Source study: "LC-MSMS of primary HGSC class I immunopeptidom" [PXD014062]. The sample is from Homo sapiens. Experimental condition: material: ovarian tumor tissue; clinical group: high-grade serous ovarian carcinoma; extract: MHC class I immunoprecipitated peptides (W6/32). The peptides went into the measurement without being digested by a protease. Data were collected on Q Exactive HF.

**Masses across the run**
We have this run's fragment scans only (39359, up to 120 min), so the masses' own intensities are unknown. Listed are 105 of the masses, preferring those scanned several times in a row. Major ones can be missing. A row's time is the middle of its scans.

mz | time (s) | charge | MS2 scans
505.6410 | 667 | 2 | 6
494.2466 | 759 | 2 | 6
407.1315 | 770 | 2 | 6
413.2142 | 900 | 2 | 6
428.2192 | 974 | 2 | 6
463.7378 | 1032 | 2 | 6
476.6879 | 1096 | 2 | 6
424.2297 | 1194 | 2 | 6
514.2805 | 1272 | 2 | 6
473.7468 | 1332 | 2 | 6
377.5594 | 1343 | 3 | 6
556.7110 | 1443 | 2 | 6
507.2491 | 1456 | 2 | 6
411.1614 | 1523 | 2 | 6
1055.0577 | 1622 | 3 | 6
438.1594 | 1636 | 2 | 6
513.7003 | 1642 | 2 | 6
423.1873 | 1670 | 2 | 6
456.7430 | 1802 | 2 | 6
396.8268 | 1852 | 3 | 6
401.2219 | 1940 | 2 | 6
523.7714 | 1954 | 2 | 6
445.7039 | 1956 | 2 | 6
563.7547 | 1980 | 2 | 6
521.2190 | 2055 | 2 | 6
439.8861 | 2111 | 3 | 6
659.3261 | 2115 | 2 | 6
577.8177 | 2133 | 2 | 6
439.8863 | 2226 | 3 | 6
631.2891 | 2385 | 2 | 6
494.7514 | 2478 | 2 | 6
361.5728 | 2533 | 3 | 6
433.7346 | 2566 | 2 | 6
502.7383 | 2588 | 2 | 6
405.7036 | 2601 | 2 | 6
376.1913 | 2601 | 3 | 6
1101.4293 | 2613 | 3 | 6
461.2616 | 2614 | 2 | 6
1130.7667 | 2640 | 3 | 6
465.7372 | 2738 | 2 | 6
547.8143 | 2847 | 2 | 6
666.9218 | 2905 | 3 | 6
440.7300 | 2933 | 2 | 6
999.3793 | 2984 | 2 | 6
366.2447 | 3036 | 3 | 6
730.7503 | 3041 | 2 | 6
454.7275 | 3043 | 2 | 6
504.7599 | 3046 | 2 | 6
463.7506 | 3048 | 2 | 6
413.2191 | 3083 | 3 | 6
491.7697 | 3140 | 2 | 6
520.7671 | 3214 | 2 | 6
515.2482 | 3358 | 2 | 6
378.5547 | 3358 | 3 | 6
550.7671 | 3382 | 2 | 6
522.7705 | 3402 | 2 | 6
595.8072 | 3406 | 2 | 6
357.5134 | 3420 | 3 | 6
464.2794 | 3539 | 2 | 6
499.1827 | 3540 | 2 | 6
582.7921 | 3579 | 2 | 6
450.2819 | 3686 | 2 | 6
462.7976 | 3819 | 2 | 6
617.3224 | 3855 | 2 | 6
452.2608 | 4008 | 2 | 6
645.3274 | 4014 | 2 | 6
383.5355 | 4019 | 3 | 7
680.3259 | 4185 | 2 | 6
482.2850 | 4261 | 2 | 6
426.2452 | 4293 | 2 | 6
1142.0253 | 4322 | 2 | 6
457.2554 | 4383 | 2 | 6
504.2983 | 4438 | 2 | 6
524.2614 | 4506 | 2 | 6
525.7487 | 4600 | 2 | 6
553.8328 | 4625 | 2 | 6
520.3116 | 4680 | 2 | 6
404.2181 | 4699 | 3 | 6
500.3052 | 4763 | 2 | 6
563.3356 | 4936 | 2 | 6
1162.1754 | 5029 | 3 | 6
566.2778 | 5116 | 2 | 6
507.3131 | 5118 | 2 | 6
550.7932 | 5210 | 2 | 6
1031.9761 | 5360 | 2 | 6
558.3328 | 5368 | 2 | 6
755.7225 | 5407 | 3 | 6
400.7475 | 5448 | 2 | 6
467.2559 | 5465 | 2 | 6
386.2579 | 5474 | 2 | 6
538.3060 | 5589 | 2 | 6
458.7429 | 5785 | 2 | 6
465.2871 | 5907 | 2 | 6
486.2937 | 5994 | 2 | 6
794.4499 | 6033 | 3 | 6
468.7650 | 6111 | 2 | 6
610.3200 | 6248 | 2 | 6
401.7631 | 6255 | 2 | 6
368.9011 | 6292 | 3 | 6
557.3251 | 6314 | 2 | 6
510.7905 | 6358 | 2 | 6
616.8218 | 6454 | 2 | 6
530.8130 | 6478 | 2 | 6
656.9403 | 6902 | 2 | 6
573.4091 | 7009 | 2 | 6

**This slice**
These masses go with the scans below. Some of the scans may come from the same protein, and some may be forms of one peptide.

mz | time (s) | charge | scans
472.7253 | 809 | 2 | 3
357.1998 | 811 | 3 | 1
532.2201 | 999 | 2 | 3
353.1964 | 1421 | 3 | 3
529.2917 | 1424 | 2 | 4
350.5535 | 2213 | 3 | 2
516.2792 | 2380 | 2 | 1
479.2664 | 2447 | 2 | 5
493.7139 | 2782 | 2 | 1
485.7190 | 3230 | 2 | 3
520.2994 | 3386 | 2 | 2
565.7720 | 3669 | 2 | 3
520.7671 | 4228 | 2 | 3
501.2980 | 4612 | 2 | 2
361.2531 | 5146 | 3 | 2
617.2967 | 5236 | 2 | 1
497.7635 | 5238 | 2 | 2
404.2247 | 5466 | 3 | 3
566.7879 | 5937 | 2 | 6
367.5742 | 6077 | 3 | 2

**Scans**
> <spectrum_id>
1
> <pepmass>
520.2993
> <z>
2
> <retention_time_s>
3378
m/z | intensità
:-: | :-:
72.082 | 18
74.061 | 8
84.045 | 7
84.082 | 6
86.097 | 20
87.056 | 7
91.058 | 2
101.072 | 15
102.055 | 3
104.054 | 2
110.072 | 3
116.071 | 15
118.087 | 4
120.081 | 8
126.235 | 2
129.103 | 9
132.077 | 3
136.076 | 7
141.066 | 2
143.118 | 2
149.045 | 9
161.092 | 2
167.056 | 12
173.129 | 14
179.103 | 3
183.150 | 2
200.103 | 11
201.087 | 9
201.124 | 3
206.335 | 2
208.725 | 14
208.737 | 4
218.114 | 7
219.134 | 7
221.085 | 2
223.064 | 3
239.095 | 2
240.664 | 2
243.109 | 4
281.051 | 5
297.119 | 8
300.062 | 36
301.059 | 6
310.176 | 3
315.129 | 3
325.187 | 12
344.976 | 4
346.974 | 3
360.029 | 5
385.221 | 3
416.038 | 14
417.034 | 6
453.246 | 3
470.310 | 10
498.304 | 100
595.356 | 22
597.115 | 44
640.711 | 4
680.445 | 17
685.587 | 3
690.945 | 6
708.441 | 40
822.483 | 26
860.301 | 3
Proposed peptides:
1) REVLPLNQA - near certain, 98%
Protein: Protein ABHD14A (ABHD14A, Q9BUJ0)
Peak assignments: 72.082 (imm. V); 84.045 (imm. E-H2O); 86.097 (imm. L/I); 87.056 (imm. N); 101.072 (imm. Q); 102.055 (imm. E); 200.103 (y(2)-H2O); 201.087 (y(2)-NH3); 218.114 (y(2)); 315.129 (y(3)-NH3); 325.187 (int(PLN)); 385.221 (b(3)); 453.246 (int(PLNQ)); 470.310 (a(4)); 498.304 (b(4)); 595.356 (b(5)); 680.445 (a(6)); 708.441 (b(6)); 822.483 (b(7))

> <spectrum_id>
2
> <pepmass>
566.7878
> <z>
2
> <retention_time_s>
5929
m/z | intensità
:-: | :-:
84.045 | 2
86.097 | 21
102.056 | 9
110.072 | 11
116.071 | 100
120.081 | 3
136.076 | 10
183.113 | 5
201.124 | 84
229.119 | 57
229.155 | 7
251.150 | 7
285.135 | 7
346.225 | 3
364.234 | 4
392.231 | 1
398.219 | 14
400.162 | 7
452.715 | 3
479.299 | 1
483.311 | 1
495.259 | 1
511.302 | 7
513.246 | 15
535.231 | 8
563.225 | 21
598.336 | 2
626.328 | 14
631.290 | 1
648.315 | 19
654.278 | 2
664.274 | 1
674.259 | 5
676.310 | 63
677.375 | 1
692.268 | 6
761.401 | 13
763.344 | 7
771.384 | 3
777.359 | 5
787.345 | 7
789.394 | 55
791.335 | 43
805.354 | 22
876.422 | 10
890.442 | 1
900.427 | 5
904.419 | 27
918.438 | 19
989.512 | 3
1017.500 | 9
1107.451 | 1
Proposed peptides:
1) VEYDFHLLP - very likely, 85%
2) DLWNFLDIP - long shot, 5%
The evidence is split between these peptides.
Protein: Adenylosuccinate synthetase isozyme 2 (ADSS2, P30520)
Peak assignments for the leading candidate: 84.045 (imm. E-H2O); 86.097 (imm. L/I); 102.056 (imm. E); 110.072 (imm. H); 116.071 (y(1)); 120.081 (imm. F); 136.076 (imm. Y); 201.124 (a(2)); 229.119 (b(2)); 229.155 (y(2)); 251.150 (int(HL)); 285.135 (int(FH)); 364.234 (int(HLL)); 398.219 (int(FHL)); 400.162 (int(DFH)); 452.715 (b(7)^2); 479.299 (y(4)); 511.302 (int(FHLL)); 513.246 (int(DFHL)); 563.225 (int(YDFH)); 654.278 (b(5)); 763.344 (a(6)); 791.335 (b(6)); 876.422 (a(7)); 904.419 (b(7)); 989.512 (a(8)); 1017.500 (b(8))

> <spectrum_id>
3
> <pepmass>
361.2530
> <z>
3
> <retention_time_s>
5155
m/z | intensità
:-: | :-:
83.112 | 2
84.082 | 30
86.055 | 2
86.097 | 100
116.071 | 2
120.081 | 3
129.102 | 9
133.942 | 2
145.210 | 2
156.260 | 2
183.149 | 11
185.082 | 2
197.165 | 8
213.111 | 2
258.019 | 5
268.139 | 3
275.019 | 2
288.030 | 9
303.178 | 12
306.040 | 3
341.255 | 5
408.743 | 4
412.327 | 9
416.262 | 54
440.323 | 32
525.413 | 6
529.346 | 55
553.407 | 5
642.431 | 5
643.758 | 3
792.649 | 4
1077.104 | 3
Proposed peptides:
1) KIVVLLQRL - near certain, 99%
Protein: Proteasome activator complex subunit 1 (PSME1, Q06323)
Peak assignments: 84.082 (imm. K-NH3); 86.097 (imm. L/I); 341.255 (b(3)); 412.327 (a(4)); 416.262 (y(3)); 440.323 (b(4)); 525.413 (a(5)); 529.346 (y(4)); 553.407 (b(5)); 642.431 (y(5))

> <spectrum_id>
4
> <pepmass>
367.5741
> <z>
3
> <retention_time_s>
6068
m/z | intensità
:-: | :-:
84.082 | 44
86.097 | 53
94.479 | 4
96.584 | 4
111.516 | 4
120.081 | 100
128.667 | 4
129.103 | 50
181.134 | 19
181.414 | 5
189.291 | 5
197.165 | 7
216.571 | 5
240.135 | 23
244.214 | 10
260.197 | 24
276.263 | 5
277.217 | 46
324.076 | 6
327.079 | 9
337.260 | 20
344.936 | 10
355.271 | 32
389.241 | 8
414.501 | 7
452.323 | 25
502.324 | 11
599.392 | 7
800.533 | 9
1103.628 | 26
Proposed peptides:
1) KLIPFLEKL - near certain, 99%
Protein: CTD small phosphatase-like protein 2 (CTDSPL2, Q05D32)
Peak assignments: 84.082 (imm. K-NH3); 86.097 (imm. L/I); 120.081 (imm. F); 260.197 (y(2)); 337.260 (b(3)-H2O); 355.271 (b(3)); 389.241 (y(3)); 452.323 (b(4)); 502.324 (y(4)); 599.392 (b(5))

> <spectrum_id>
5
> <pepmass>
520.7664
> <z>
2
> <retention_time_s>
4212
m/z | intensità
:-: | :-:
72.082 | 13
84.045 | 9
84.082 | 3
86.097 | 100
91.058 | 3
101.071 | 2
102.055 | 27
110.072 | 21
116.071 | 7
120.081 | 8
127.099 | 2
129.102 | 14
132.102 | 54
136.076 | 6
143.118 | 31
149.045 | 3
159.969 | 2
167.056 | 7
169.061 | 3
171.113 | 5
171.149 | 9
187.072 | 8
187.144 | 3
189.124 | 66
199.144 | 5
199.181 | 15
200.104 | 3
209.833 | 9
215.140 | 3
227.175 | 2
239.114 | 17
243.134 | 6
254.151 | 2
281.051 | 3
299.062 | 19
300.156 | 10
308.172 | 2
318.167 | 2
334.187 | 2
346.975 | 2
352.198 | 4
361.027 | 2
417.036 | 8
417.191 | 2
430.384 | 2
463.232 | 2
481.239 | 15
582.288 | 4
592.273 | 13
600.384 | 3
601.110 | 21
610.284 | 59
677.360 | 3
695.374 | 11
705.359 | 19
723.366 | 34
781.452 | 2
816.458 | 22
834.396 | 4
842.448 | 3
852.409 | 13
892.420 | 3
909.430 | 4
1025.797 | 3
Proposed peptides:
1) HTIEEIEGL - near certain, 99%
Protein: Alpha-actinin-4 (ACTN4, O43707)
Peak assignments: 84.045 (imm. E-H2O); 86.097 (imm. L/I); 102.055 (imm. E); 110.072 (imm. H); 132.102 (y(1)); 169.061 (int(EG-H2O)); 171.113 (y(2)-H2O); 187.072 (int(EG)); 187.144 (int(TI-CO)); 189.124 (y(2)); 215.140 (int(TI)); 239.114 (b(2)); 243.134 (int(IE)); 300.156 (y(3)-H2O); 318.167 (y(3)); 334.187 (b(3)-H2O); 352.198 (b(3)); 463.232 (b(4)-H2O); 481.239 (b(4)); 582.288 (a(5)); 592.273 (b(5)-H2O); 610.284 (b(5)); 695.374 (a(6)); 705.359 (b(6)-H2O); 723.366 (b(6)); 834.396 (b(7)-H2O); 852.409 (b(7)); 909.430 (b(8))

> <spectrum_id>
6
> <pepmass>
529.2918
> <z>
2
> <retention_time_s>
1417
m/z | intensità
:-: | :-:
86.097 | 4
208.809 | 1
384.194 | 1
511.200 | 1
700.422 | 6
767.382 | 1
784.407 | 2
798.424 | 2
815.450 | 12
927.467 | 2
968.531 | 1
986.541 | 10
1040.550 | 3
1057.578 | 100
Proposed peptides:
1) IEDRNRIAA - near certain, 99%
Protein: Interferon-induced helicase C domain-containing protein 1 (IFIH1, Q9BYX4)
Peak assignments: 86.097 (imm. L/I); 384.194 (b(6)-NH3^2); 700.422 (y(6)); 767.382 (b(6)-NH3); 784.407 (b(6)); 798.424 (y(7)-NH3); 815.450 (y(7)); 927.467 (y(8)-NH3); 968.531 (b(8)); 1057.578 (precursor)

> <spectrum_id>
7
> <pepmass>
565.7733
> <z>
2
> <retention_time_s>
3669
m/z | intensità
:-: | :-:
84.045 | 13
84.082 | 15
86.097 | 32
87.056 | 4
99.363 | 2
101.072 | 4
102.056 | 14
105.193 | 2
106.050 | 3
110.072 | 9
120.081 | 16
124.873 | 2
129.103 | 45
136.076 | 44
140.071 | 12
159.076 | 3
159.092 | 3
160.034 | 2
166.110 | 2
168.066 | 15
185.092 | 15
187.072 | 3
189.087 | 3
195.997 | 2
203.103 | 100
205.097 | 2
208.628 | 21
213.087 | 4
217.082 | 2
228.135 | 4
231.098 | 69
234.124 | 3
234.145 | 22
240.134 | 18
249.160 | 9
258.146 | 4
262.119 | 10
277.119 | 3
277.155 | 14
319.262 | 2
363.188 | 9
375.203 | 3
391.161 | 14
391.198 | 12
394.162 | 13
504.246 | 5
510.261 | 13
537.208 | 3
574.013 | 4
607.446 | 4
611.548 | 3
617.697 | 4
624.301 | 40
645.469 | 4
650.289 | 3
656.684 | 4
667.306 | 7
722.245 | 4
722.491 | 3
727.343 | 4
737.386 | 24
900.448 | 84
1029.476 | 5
Proposed peptides:
1) TEYLNFEKS - near certain, 99%
Protein: Epithelial splicing regulatory protein 1 (ESRP1, Q6NXG1)
Peak assignments: 84.045 (imm. E-H2O); 84.082 (imm. K-NH3); 86.097 (imm. L/I); 87.056 (imm. N); 102.056 (imm. E); 106.050 (y(1)); 120.081 (imm. F); 136.076 (imm. Y); 203.103 (a(2)); 213.087 (b(2)-H2O); 228.135 (int(LN)); 231.098 (b(2)); 234.124 (int(NF-CO)); 234.145 (y(2)); 240.134 (int(EK-H2O)); 249.160 (int(YL-CO)); 258.146 (int(EK)); 262.119 (int(NF)); 277.119 (int(FE)); 277.155 (int(YL)); 363.188 (y(3)); 375.203 (int(LNF)); 391.161 (int(NFE)); 391.198 (int(YLN)); 394.162 (b(3)); 504.246 (b(8)-H2O^2); 510.261 (y(4)); 624.301 (y(5)); 737.386 (y(6)); 900.448 (y(7))

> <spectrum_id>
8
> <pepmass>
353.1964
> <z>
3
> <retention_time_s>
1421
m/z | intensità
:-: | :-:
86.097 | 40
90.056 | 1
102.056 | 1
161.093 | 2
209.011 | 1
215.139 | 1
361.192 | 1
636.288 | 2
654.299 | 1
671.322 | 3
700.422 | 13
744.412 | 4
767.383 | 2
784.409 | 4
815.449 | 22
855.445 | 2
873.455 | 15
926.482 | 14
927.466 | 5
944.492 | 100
Same neutral mass as scan 6, in a different charge state and at about the same time. Shared peaks include that scan's b(6), y(6) and y(7).
Proposed peptides:
1) IEDRNRIAA - near certain, 99%
Protein: Interferon-induced helicase C domain-containing protein 1 (IFIH1, Q9BYX4)
Peak assignments: 86.097 (imm. L/I); 90.056 (y(1)); 102.056 (imm. E); 161.093 (y(2)); 215.139 (a(2)); 700.422 (y(6)); 767.383 (b(6)-NH3); 784.409 (b(6)); 815.449 (y(7)); 926.482 (y(8)-H2O); 927.466 (y(8)-NH3); 944.492 (y(8))

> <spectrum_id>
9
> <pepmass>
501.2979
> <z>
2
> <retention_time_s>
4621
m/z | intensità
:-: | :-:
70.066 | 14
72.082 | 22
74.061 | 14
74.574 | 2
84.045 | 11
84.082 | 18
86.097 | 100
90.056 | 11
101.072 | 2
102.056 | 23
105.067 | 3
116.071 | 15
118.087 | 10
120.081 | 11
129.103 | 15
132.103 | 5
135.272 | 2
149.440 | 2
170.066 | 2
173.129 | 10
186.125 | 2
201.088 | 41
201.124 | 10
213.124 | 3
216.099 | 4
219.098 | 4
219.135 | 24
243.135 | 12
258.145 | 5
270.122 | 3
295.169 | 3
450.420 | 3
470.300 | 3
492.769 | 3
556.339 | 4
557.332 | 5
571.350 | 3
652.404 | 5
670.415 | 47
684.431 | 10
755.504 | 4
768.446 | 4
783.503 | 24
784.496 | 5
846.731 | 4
Proposed peptides:
1) KEIVSLIEA - near certain, 98%
Protein: Pre-mRNA cleavage complex 2 protein Pcf11 (PCF11, O94913)
Peak assignments: 72.082 (imm. V); 84.045 (imm. E-H2O); 84.082 (imm. K-NH3); 86.097 (imm. L/I); 90.056 (y(1)); 102.056 (imm. E); 173.129 (int(SL-CO)); 201.088 (y(2)-H2O); 201.124 (int(SL)); 219.098 (y(2)); 243.135 (int(EI)); 258.145 (b(2)); 470.300 (b(4)); 557.332 (b(5)); 652.404 (b(6)-H2O); 670.415 (b(6)); 755.504 (a(7)); 783.503 (b(7))

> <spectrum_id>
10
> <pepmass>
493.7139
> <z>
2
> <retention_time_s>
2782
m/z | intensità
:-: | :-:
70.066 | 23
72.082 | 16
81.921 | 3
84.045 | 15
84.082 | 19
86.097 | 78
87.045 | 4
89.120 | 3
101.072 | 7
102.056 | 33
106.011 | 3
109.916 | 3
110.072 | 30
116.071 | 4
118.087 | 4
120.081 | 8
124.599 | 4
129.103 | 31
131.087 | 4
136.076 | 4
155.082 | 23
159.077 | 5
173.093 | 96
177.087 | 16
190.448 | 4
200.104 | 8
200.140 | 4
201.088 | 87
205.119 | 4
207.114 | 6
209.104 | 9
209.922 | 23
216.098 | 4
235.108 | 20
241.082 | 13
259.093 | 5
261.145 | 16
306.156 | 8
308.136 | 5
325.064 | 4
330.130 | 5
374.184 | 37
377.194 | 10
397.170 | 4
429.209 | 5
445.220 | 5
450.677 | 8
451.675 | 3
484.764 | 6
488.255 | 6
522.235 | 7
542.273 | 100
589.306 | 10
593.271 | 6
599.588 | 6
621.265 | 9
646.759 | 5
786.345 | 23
Proposed peptides:
1) AEEDPAHAF - near certain, 99%
Protein: Serine/threonine-protein kinase SIK2 (SIK2, Q9H0K1)
Peak assignments: 70.066 (imm. P); 84.045 (imm. E-H2O); 102.056 (imm. E); 110.072 (imm. H); 120.081 (imm. F); 173.093 (a(2)); 201.088 (b(2)); 209.104 (int(AH)); 241.082 (int(EE-H2O)); 259.093 (int(EE)); 306.156 (int(PAH)); 330.130 (b(3)); 374.184 (y(3)); 377.194 (int(PAHA)); 445.220 (y(4)); 542.273 (y(5)); 786.345 (y(7))

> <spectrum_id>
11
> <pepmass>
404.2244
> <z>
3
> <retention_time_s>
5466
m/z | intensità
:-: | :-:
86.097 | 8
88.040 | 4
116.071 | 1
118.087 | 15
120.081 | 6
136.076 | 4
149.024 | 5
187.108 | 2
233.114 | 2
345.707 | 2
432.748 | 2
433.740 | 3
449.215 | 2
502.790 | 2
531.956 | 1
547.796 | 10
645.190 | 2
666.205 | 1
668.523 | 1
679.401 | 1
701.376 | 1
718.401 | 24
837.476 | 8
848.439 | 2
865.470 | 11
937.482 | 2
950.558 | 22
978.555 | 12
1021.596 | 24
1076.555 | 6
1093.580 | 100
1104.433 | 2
Proposed peptides:
1) REYLRFLDV - near certain, 99%
Protein: Ubiquinone biosynthesis protein COQ4 homolog, mitochondrial (COQ4, Q9Y3A0)
Peak assignments: 86.097 (imm. L/I); 88.040 (imm. D); 118.087 (y(1)); 120.081 (imm. F); 136.076 (imm. Y); 233.114 (y(2)); 449.215 (b(3)); 701.376 (b(5)-NH3); 718.401 (b(5)); 837.476 (a(6)); 848.439 (b(6)-NH3); 865.470 (b(6)); 950.558 (a(7)); 978.555 (b(7)); 1076.555 (b(8)-NH3); 1093.580 (b(8))

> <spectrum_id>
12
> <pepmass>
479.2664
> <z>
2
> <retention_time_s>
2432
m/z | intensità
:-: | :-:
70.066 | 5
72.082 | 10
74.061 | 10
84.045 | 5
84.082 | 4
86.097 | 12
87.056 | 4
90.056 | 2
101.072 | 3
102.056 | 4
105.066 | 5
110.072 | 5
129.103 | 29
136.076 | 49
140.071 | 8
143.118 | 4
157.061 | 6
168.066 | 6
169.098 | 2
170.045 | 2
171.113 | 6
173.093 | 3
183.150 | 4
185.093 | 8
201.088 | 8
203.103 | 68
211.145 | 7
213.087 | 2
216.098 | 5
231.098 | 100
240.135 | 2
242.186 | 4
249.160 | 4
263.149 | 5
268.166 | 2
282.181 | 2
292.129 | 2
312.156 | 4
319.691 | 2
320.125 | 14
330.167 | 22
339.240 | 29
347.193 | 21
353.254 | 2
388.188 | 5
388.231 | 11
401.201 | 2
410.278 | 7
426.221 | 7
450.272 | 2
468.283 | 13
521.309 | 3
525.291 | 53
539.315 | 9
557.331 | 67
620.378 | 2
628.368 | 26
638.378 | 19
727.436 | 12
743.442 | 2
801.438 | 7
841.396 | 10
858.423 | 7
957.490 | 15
Proposed peptides:
1) TEVAPLKEA - near certain, 99%
Protein: Kelch-like protein 24 (KLHL24, Q6TFL4)
Peak assignments: 70.066 (imm. P); 72.082 (imm. V); 74.061 (a(1)); 84.045 (imm. E-H2O); 84.082 (imm. K-NH3); 86.097 (imm. L/I); 90.056 (y(1)); 102.056 (imm. E); 143.118 (int(VA-CO)); 169.098 (int(AP)); 171.113 (int(VA)); 183.150 (int(PL-CO)); 201.088 (y(2)-H2O); 203.103 (a(2)); 211.145 (int(PL)); 213.087 (b(2)-H2O); 231.098 (b(2)); 242.186 (int(LK)); 268.166 (int(VAP)); 282.181 (int(APL)); 312.156 (b(3)-H2O); 330.167 (b(3)); 339.240 (int(PLK)); 347.193 (y(3)); 401.201 (b(4)); 410.278 (int(APLK)); 468.283 (int(PLKE)); 539.315 (y(5)-H2O); 557.331 (y(5)); 628.368 (y(6)); 727.436 (y(7))

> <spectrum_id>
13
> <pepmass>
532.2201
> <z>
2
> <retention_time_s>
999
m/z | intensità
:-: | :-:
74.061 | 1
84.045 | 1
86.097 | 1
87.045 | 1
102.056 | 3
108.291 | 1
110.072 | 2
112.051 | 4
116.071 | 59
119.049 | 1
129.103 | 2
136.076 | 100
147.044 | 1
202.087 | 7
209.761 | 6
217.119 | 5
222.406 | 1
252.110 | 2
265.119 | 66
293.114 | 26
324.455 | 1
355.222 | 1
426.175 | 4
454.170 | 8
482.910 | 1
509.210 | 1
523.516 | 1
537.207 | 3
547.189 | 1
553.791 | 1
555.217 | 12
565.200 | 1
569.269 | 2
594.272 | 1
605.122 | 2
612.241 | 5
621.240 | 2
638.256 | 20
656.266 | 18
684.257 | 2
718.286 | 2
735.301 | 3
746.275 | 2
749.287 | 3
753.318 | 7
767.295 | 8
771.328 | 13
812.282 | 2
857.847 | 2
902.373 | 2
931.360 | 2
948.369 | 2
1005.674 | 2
Proposed peptides:
1) YESDNHTTP - near certain, 99%
Protein: Wilms tumor protein (WT1, P19544)
Peak assignments: 74.061 (imm. T); 84.045 (imm. E-H2O); 102.056 (imm. E); 110.072 (imm. H); 116.071 (y(1)); 136.076 (imm. Y); 217.119 (y(2)); 252.110 (int(NH)); 265.119 (a(2)); 293.114 (b(2)); 454.170 (int(SDNH)); 569.269 (y(5)); 718.286 (a(6)); 746.275 (b(6)); 753.318 (y(7)-H2O); 771.328 (y(7)); 948.369 (b(8))

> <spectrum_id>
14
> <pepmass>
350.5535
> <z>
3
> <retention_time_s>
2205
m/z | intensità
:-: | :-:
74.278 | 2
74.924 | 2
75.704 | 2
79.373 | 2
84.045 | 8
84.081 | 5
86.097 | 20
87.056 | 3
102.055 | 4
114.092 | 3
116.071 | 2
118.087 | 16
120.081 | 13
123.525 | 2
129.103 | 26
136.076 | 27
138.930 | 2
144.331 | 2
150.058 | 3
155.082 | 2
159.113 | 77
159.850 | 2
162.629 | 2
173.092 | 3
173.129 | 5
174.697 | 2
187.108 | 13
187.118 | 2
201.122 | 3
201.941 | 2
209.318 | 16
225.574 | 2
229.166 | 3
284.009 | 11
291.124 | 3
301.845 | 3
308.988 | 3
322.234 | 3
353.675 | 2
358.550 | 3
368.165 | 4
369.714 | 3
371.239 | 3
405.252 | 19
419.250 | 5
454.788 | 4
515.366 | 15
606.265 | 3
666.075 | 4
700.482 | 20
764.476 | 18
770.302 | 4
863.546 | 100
Proposed peptides:
1) SVYGKLRKV - near certain, 99%
Protein: Glutamine-dependent NAD(+) synthetase (NADSYN1, Q6IA69)
Peak assignments: 84.081 (imm. K-NH3); 86.097 (imm. L/I); 118.087 (y(1)); 136.076 (imm. Y); 159.113 (a(2)); 187.108 (b(2)); 322.234 (y(5)^2); 515.366 (y(4)); 700.482 (y(6)); 863.546 (y(7))

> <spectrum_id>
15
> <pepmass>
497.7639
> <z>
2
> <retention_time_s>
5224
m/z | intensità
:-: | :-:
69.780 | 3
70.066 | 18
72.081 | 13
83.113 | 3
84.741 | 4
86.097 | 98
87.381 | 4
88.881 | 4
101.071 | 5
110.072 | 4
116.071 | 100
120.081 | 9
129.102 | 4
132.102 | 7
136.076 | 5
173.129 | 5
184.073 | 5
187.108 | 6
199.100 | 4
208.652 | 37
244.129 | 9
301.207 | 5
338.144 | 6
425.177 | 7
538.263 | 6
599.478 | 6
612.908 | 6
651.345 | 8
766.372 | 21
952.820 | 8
Proposed peptides:
1) AEHSLLDLP - near certain, 99%
Protein: Ceramide-1-phosphate transfer protein (CPTP, Q5TA50)
Peak assignments: 70.066 (imm. P); 86.097 (imm. L/I); 110.072 (imm. H); 116.071 (y(1)); 338.144 (b(3)); 425.177 (b(4)); 538.263 (b(5)); 651.345 (b(6)); 766.372 (b(7))

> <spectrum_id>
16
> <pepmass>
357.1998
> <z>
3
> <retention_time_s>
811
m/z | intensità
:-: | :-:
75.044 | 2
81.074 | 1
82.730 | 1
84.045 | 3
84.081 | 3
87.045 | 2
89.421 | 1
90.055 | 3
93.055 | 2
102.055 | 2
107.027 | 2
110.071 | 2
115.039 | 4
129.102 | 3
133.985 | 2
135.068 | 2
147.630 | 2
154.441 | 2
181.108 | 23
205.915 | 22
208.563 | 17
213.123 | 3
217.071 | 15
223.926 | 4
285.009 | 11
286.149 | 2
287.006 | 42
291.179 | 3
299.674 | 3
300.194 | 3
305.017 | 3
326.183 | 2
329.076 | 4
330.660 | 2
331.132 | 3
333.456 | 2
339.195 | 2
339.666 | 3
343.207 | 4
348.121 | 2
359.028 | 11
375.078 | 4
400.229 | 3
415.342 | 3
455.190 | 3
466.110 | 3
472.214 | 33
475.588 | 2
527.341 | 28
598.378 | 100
Proposed peptides:
1) READVRPRA - very likely, 85%
2) other - long shot, 15%
Protein: Mitogen-activated protein kinase 15 (MAPK15, Q8TD08)
Peak assignments: 84.045 (imm. E-H2O); 90.055 (y(1)); 102.055 (imm. E); 135.068 (b(2)-NH3^2); 286.149 (b(2)); 291.179 (y(5)-NH3^2); 326.183 (y(3)-NH3); 343.207 (y(3)); 455.190 (b(4)-NH3); 472.214 (b(4)); 598.378 (y(5))

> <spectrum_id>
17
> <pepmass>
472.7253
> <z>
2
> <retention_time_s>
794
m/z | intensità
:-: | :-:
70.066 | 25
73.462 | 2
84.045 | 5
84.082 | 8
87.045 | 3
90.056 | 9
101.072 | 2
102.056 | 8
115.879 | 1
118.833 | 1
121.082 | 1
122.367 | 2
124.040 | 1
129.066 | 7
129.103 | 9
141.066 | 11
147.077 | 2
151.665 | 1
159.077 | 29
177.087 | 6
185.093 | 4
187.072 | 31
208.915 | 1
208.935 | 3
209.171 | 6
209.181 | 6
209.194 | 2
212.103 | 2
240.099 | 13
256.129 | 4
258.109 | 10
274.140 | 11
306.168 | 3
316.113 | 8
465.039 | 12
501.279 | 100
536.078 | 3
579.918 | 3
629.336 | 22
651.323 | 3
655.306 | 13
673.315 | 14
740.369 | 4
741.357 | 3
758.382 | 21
Proposed peptides:
1) DAEQRPSAA - likely, 80%
2) other - long shot, 20%
Protein: Wee1-like protein kinase 2 (WEE2, P0C1S8), if the peptide is right
Peak assignments: 70.066 (imm. P); 84.045 (imm. E-H2O); 90.056 (y(1)); 101.072 (imm. Q); 102.056 (imm. E); 159.077 (a(2)); 185.093 (int(PS)); 187.072 (b(2)); 240.099 (int(EQ-H2O)); 256.129 (int(PSA)); 258.109 (int(EQ)); 306.168 (y(6)-H2O^2); 316.113 (b(3)); 501.279 (y(5)); 629.336 (y(6)); 740.369 (y(7)-H2O); 741.357 (y(7)-NH3); 758.382 (y(7))

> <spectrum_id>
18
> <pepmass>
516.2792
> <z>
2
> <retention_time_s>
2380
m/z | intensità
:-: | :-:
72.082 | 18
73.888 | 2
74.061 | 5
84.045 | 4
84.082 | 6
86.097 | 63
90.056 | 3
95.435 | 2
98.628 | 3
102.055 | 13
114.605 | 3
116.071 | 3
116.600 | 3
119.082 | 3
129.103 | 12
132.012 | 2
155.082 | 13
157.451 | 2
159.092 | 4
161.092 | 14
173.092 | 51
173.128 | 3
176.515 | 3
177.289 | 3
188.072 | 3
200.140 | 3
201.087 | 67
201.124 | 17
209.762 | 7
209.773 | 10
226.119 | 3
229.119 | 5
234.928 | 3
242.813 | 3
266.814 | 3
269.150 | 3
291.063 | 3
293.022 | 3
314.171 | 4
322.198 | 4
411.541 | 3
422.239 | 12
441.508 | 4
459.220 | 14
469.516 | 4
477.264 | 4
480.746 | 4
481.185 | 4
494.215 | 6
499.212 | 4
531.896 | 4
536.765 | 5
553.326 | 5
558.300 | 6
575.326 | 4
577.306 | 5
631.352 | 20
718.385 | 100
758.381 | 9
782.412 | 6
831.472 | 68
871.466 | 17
Proposed peptides:
1) AEISSRNLAA - near certain, 99%
Protein: Glutamine-dependent NAD(+) synthetase (NADSYN1, Q6IA69)
Peak assignments: 84.045 (imm. E-H2O); 86.097 (imm. L/I); 90.056 (y(1)); 102.055 (imm. E); 161.092 (y(2)); 173.092 (a(2)); 173.128 (int(IS-CO)); 201.087 (b(2)); 201.124 (int(IS)); 314.171 (b(3)); 631.352 (y(6)); 718.385 (y(7)); 758.381 (b(7)); 831.472 (y(8)); 871.466 (b(8))

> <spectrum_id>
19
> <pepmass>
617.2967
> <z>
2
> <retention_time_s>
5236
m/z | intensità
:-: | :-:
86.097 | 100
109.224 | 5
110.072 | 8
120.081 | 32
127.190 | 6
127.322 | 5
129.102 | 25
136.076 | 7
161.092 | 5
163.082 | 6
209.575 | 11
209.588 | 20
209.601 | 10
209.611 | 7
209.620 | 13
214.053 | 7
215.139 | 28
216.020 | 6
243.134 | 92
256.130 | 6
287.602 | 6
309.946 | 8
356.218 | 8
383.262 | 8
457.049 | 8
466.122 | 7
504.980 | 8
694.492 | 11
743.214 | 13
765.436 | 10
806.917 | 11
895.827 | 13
Proposed peptides: unidentified

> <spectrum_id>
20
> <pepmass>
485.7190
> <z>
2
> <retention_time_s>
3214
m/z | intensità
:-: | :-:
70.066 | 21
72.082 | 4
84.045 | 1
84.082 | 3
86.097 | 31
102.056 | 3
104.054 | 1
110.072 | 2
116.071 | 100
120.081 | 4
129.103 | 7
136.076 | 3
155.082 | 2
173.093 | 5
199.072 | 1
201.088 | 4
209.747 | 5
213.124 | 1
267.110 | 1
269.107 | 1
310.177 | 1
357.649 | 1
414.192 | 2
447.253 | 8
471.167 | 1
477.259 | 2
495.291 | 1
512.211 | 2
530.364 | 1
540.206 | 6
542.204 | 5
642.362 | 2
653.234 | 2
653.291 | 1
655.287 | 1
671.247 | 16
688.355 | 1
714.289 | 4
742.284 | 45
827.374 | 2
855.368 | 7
Proposed peptides:
1) AESDHMAIP - near certain, 98%
Protein: Germinal-center associated nuclear protein (MCM3AP, O60318)
Peak assignments: 70.066 (imm. P); 84.045 (imm. E-H2O); 86.097 (imm. L/I); 102.056 (imm. E); 104.054 (imm. M); 110.072 (imm. H); 116.071 (y(1)); 173.093 (a(2)); 201.088 (b(2)); 269.107 (int(HM)); 471.167 (int(SDHM)); 512.211 (a(5)); 540.206 (b(5)); 653.234 (b(6)-H2O); 671.247 (b(6)); 714.289 (a(7)); 742.284 (b(7)); 827.374 (a(8)); 855.368 (b(8))

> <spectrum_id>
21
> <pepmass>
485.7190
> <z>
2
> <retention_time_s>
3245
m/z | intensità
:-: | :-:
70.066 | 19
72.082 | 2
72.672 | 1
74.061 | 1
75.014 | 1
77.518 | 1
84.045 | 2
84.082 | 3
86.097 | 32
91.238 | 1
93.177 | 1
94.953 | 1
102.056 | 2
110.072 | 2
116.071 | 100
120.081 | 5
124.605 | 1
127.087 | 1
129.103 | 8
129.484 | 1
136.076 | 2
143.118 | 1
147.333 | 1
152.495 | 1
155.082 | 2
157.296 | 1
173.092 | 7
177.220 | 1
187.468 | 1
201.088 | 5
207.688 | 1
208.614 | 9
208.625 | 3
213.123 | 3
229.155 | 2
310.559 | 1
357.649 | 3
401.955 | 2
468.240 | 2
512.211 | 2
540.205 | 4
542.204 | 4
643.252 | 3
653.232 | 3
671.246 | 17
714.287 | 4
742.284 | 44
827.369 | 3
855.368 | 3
The same precursor as scan 20. Recurring here: scan 20's b(2), b(5), b(6), b(7), b(8) and y(1).
Proposed peptides:
1) AESDHMAIP - near certain, 99%
Protein: Germinal-center associated nuclear protein (MCM3AP, O60318)
Peak assignments: 70.066 (imm. P); 84.045 (imm. E-H2O); 86.097 (imm. L/I); 102.056 (imm. E); 110.072 (imm. H); 116.071 (y(1)); 173.092 (a(2)); 201.088 (b(2)); 229.155 (y(2)); 512.211 (a(5)); 540.205 (b(5)); 643.252 (a(6)); 653.232 (b(6)-H2O); 671.246 (b(6)); 714.287 (a(7)); 742.284 (b(7)); 827.369 (a(8)); 855.368 (b(8))

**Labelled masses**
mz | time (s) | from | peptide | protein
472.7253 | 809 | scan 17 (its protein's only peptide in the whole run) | DAEQRPSAA (uncertain) | WEE2, if the peptide is right (rests on one peptide)
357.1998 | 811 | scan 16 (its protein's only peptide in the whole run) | READVRPRA | MAPK15 (rests on one peptide)
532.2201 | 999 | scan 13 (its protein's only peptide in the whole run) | YESDNHTTP | WT1 (rests on one peptide)
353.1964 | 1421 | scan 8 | IEDRNRIAA | IFIH1
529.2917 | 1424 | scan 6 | IEDRNRIAA | IFIH1
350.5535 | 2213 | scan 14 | SVYGKLRKV | NADSYN1
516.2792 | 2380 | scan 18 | AEISSRNLAA | NADSYN1
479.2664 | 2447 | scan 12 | TEVAPLKEA | KLHL24
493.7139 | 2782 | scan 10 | AEEDPAHAF | SIK2
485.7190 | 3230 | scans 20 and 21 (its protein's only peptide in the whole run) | AESDHMAIP | MCM3AP (rests on one peptide)
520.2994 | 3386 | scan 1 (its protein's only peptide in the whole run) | REVLPLNQA | ABHD14A (rests on one peptide)
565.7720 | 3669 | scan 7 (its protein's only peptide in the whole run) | TEYLNFEKS | ESRP1 (rests on one peptide)
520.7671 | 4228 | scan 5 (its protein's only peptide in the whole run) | HTIEEIEGL | ACTN4 (rests on one peptide)
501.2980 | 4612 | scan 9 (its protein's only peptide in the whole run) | KEIVSLIEA | PCF11 (rests on one peptide)
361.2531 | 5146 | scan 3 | KIVVLLQRL | PSME1
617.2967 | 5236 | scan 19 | unlabelled | -
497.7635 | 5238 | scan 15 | AEHSLLDLP | CPTP
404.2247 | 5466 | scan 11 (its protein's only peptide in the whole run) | REYLRFLDV | COQ4 (rests on one peptide)
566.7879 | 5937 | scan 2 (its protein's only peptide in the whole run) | VEYDFHLLP | ADSS2 (rests on one peptide)
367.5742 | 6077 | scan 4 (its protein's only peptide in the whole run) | KLIPFLEKL | CTDSPL2 (rests on one peptide)

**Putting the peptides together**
- Scans 14 and 18: 2 peptides of Glutamine-dependent NAD(+) synthetase (NADSYN1, Q6IA69). These scans cover residues 283-292 and 599-607 of its 706 residues.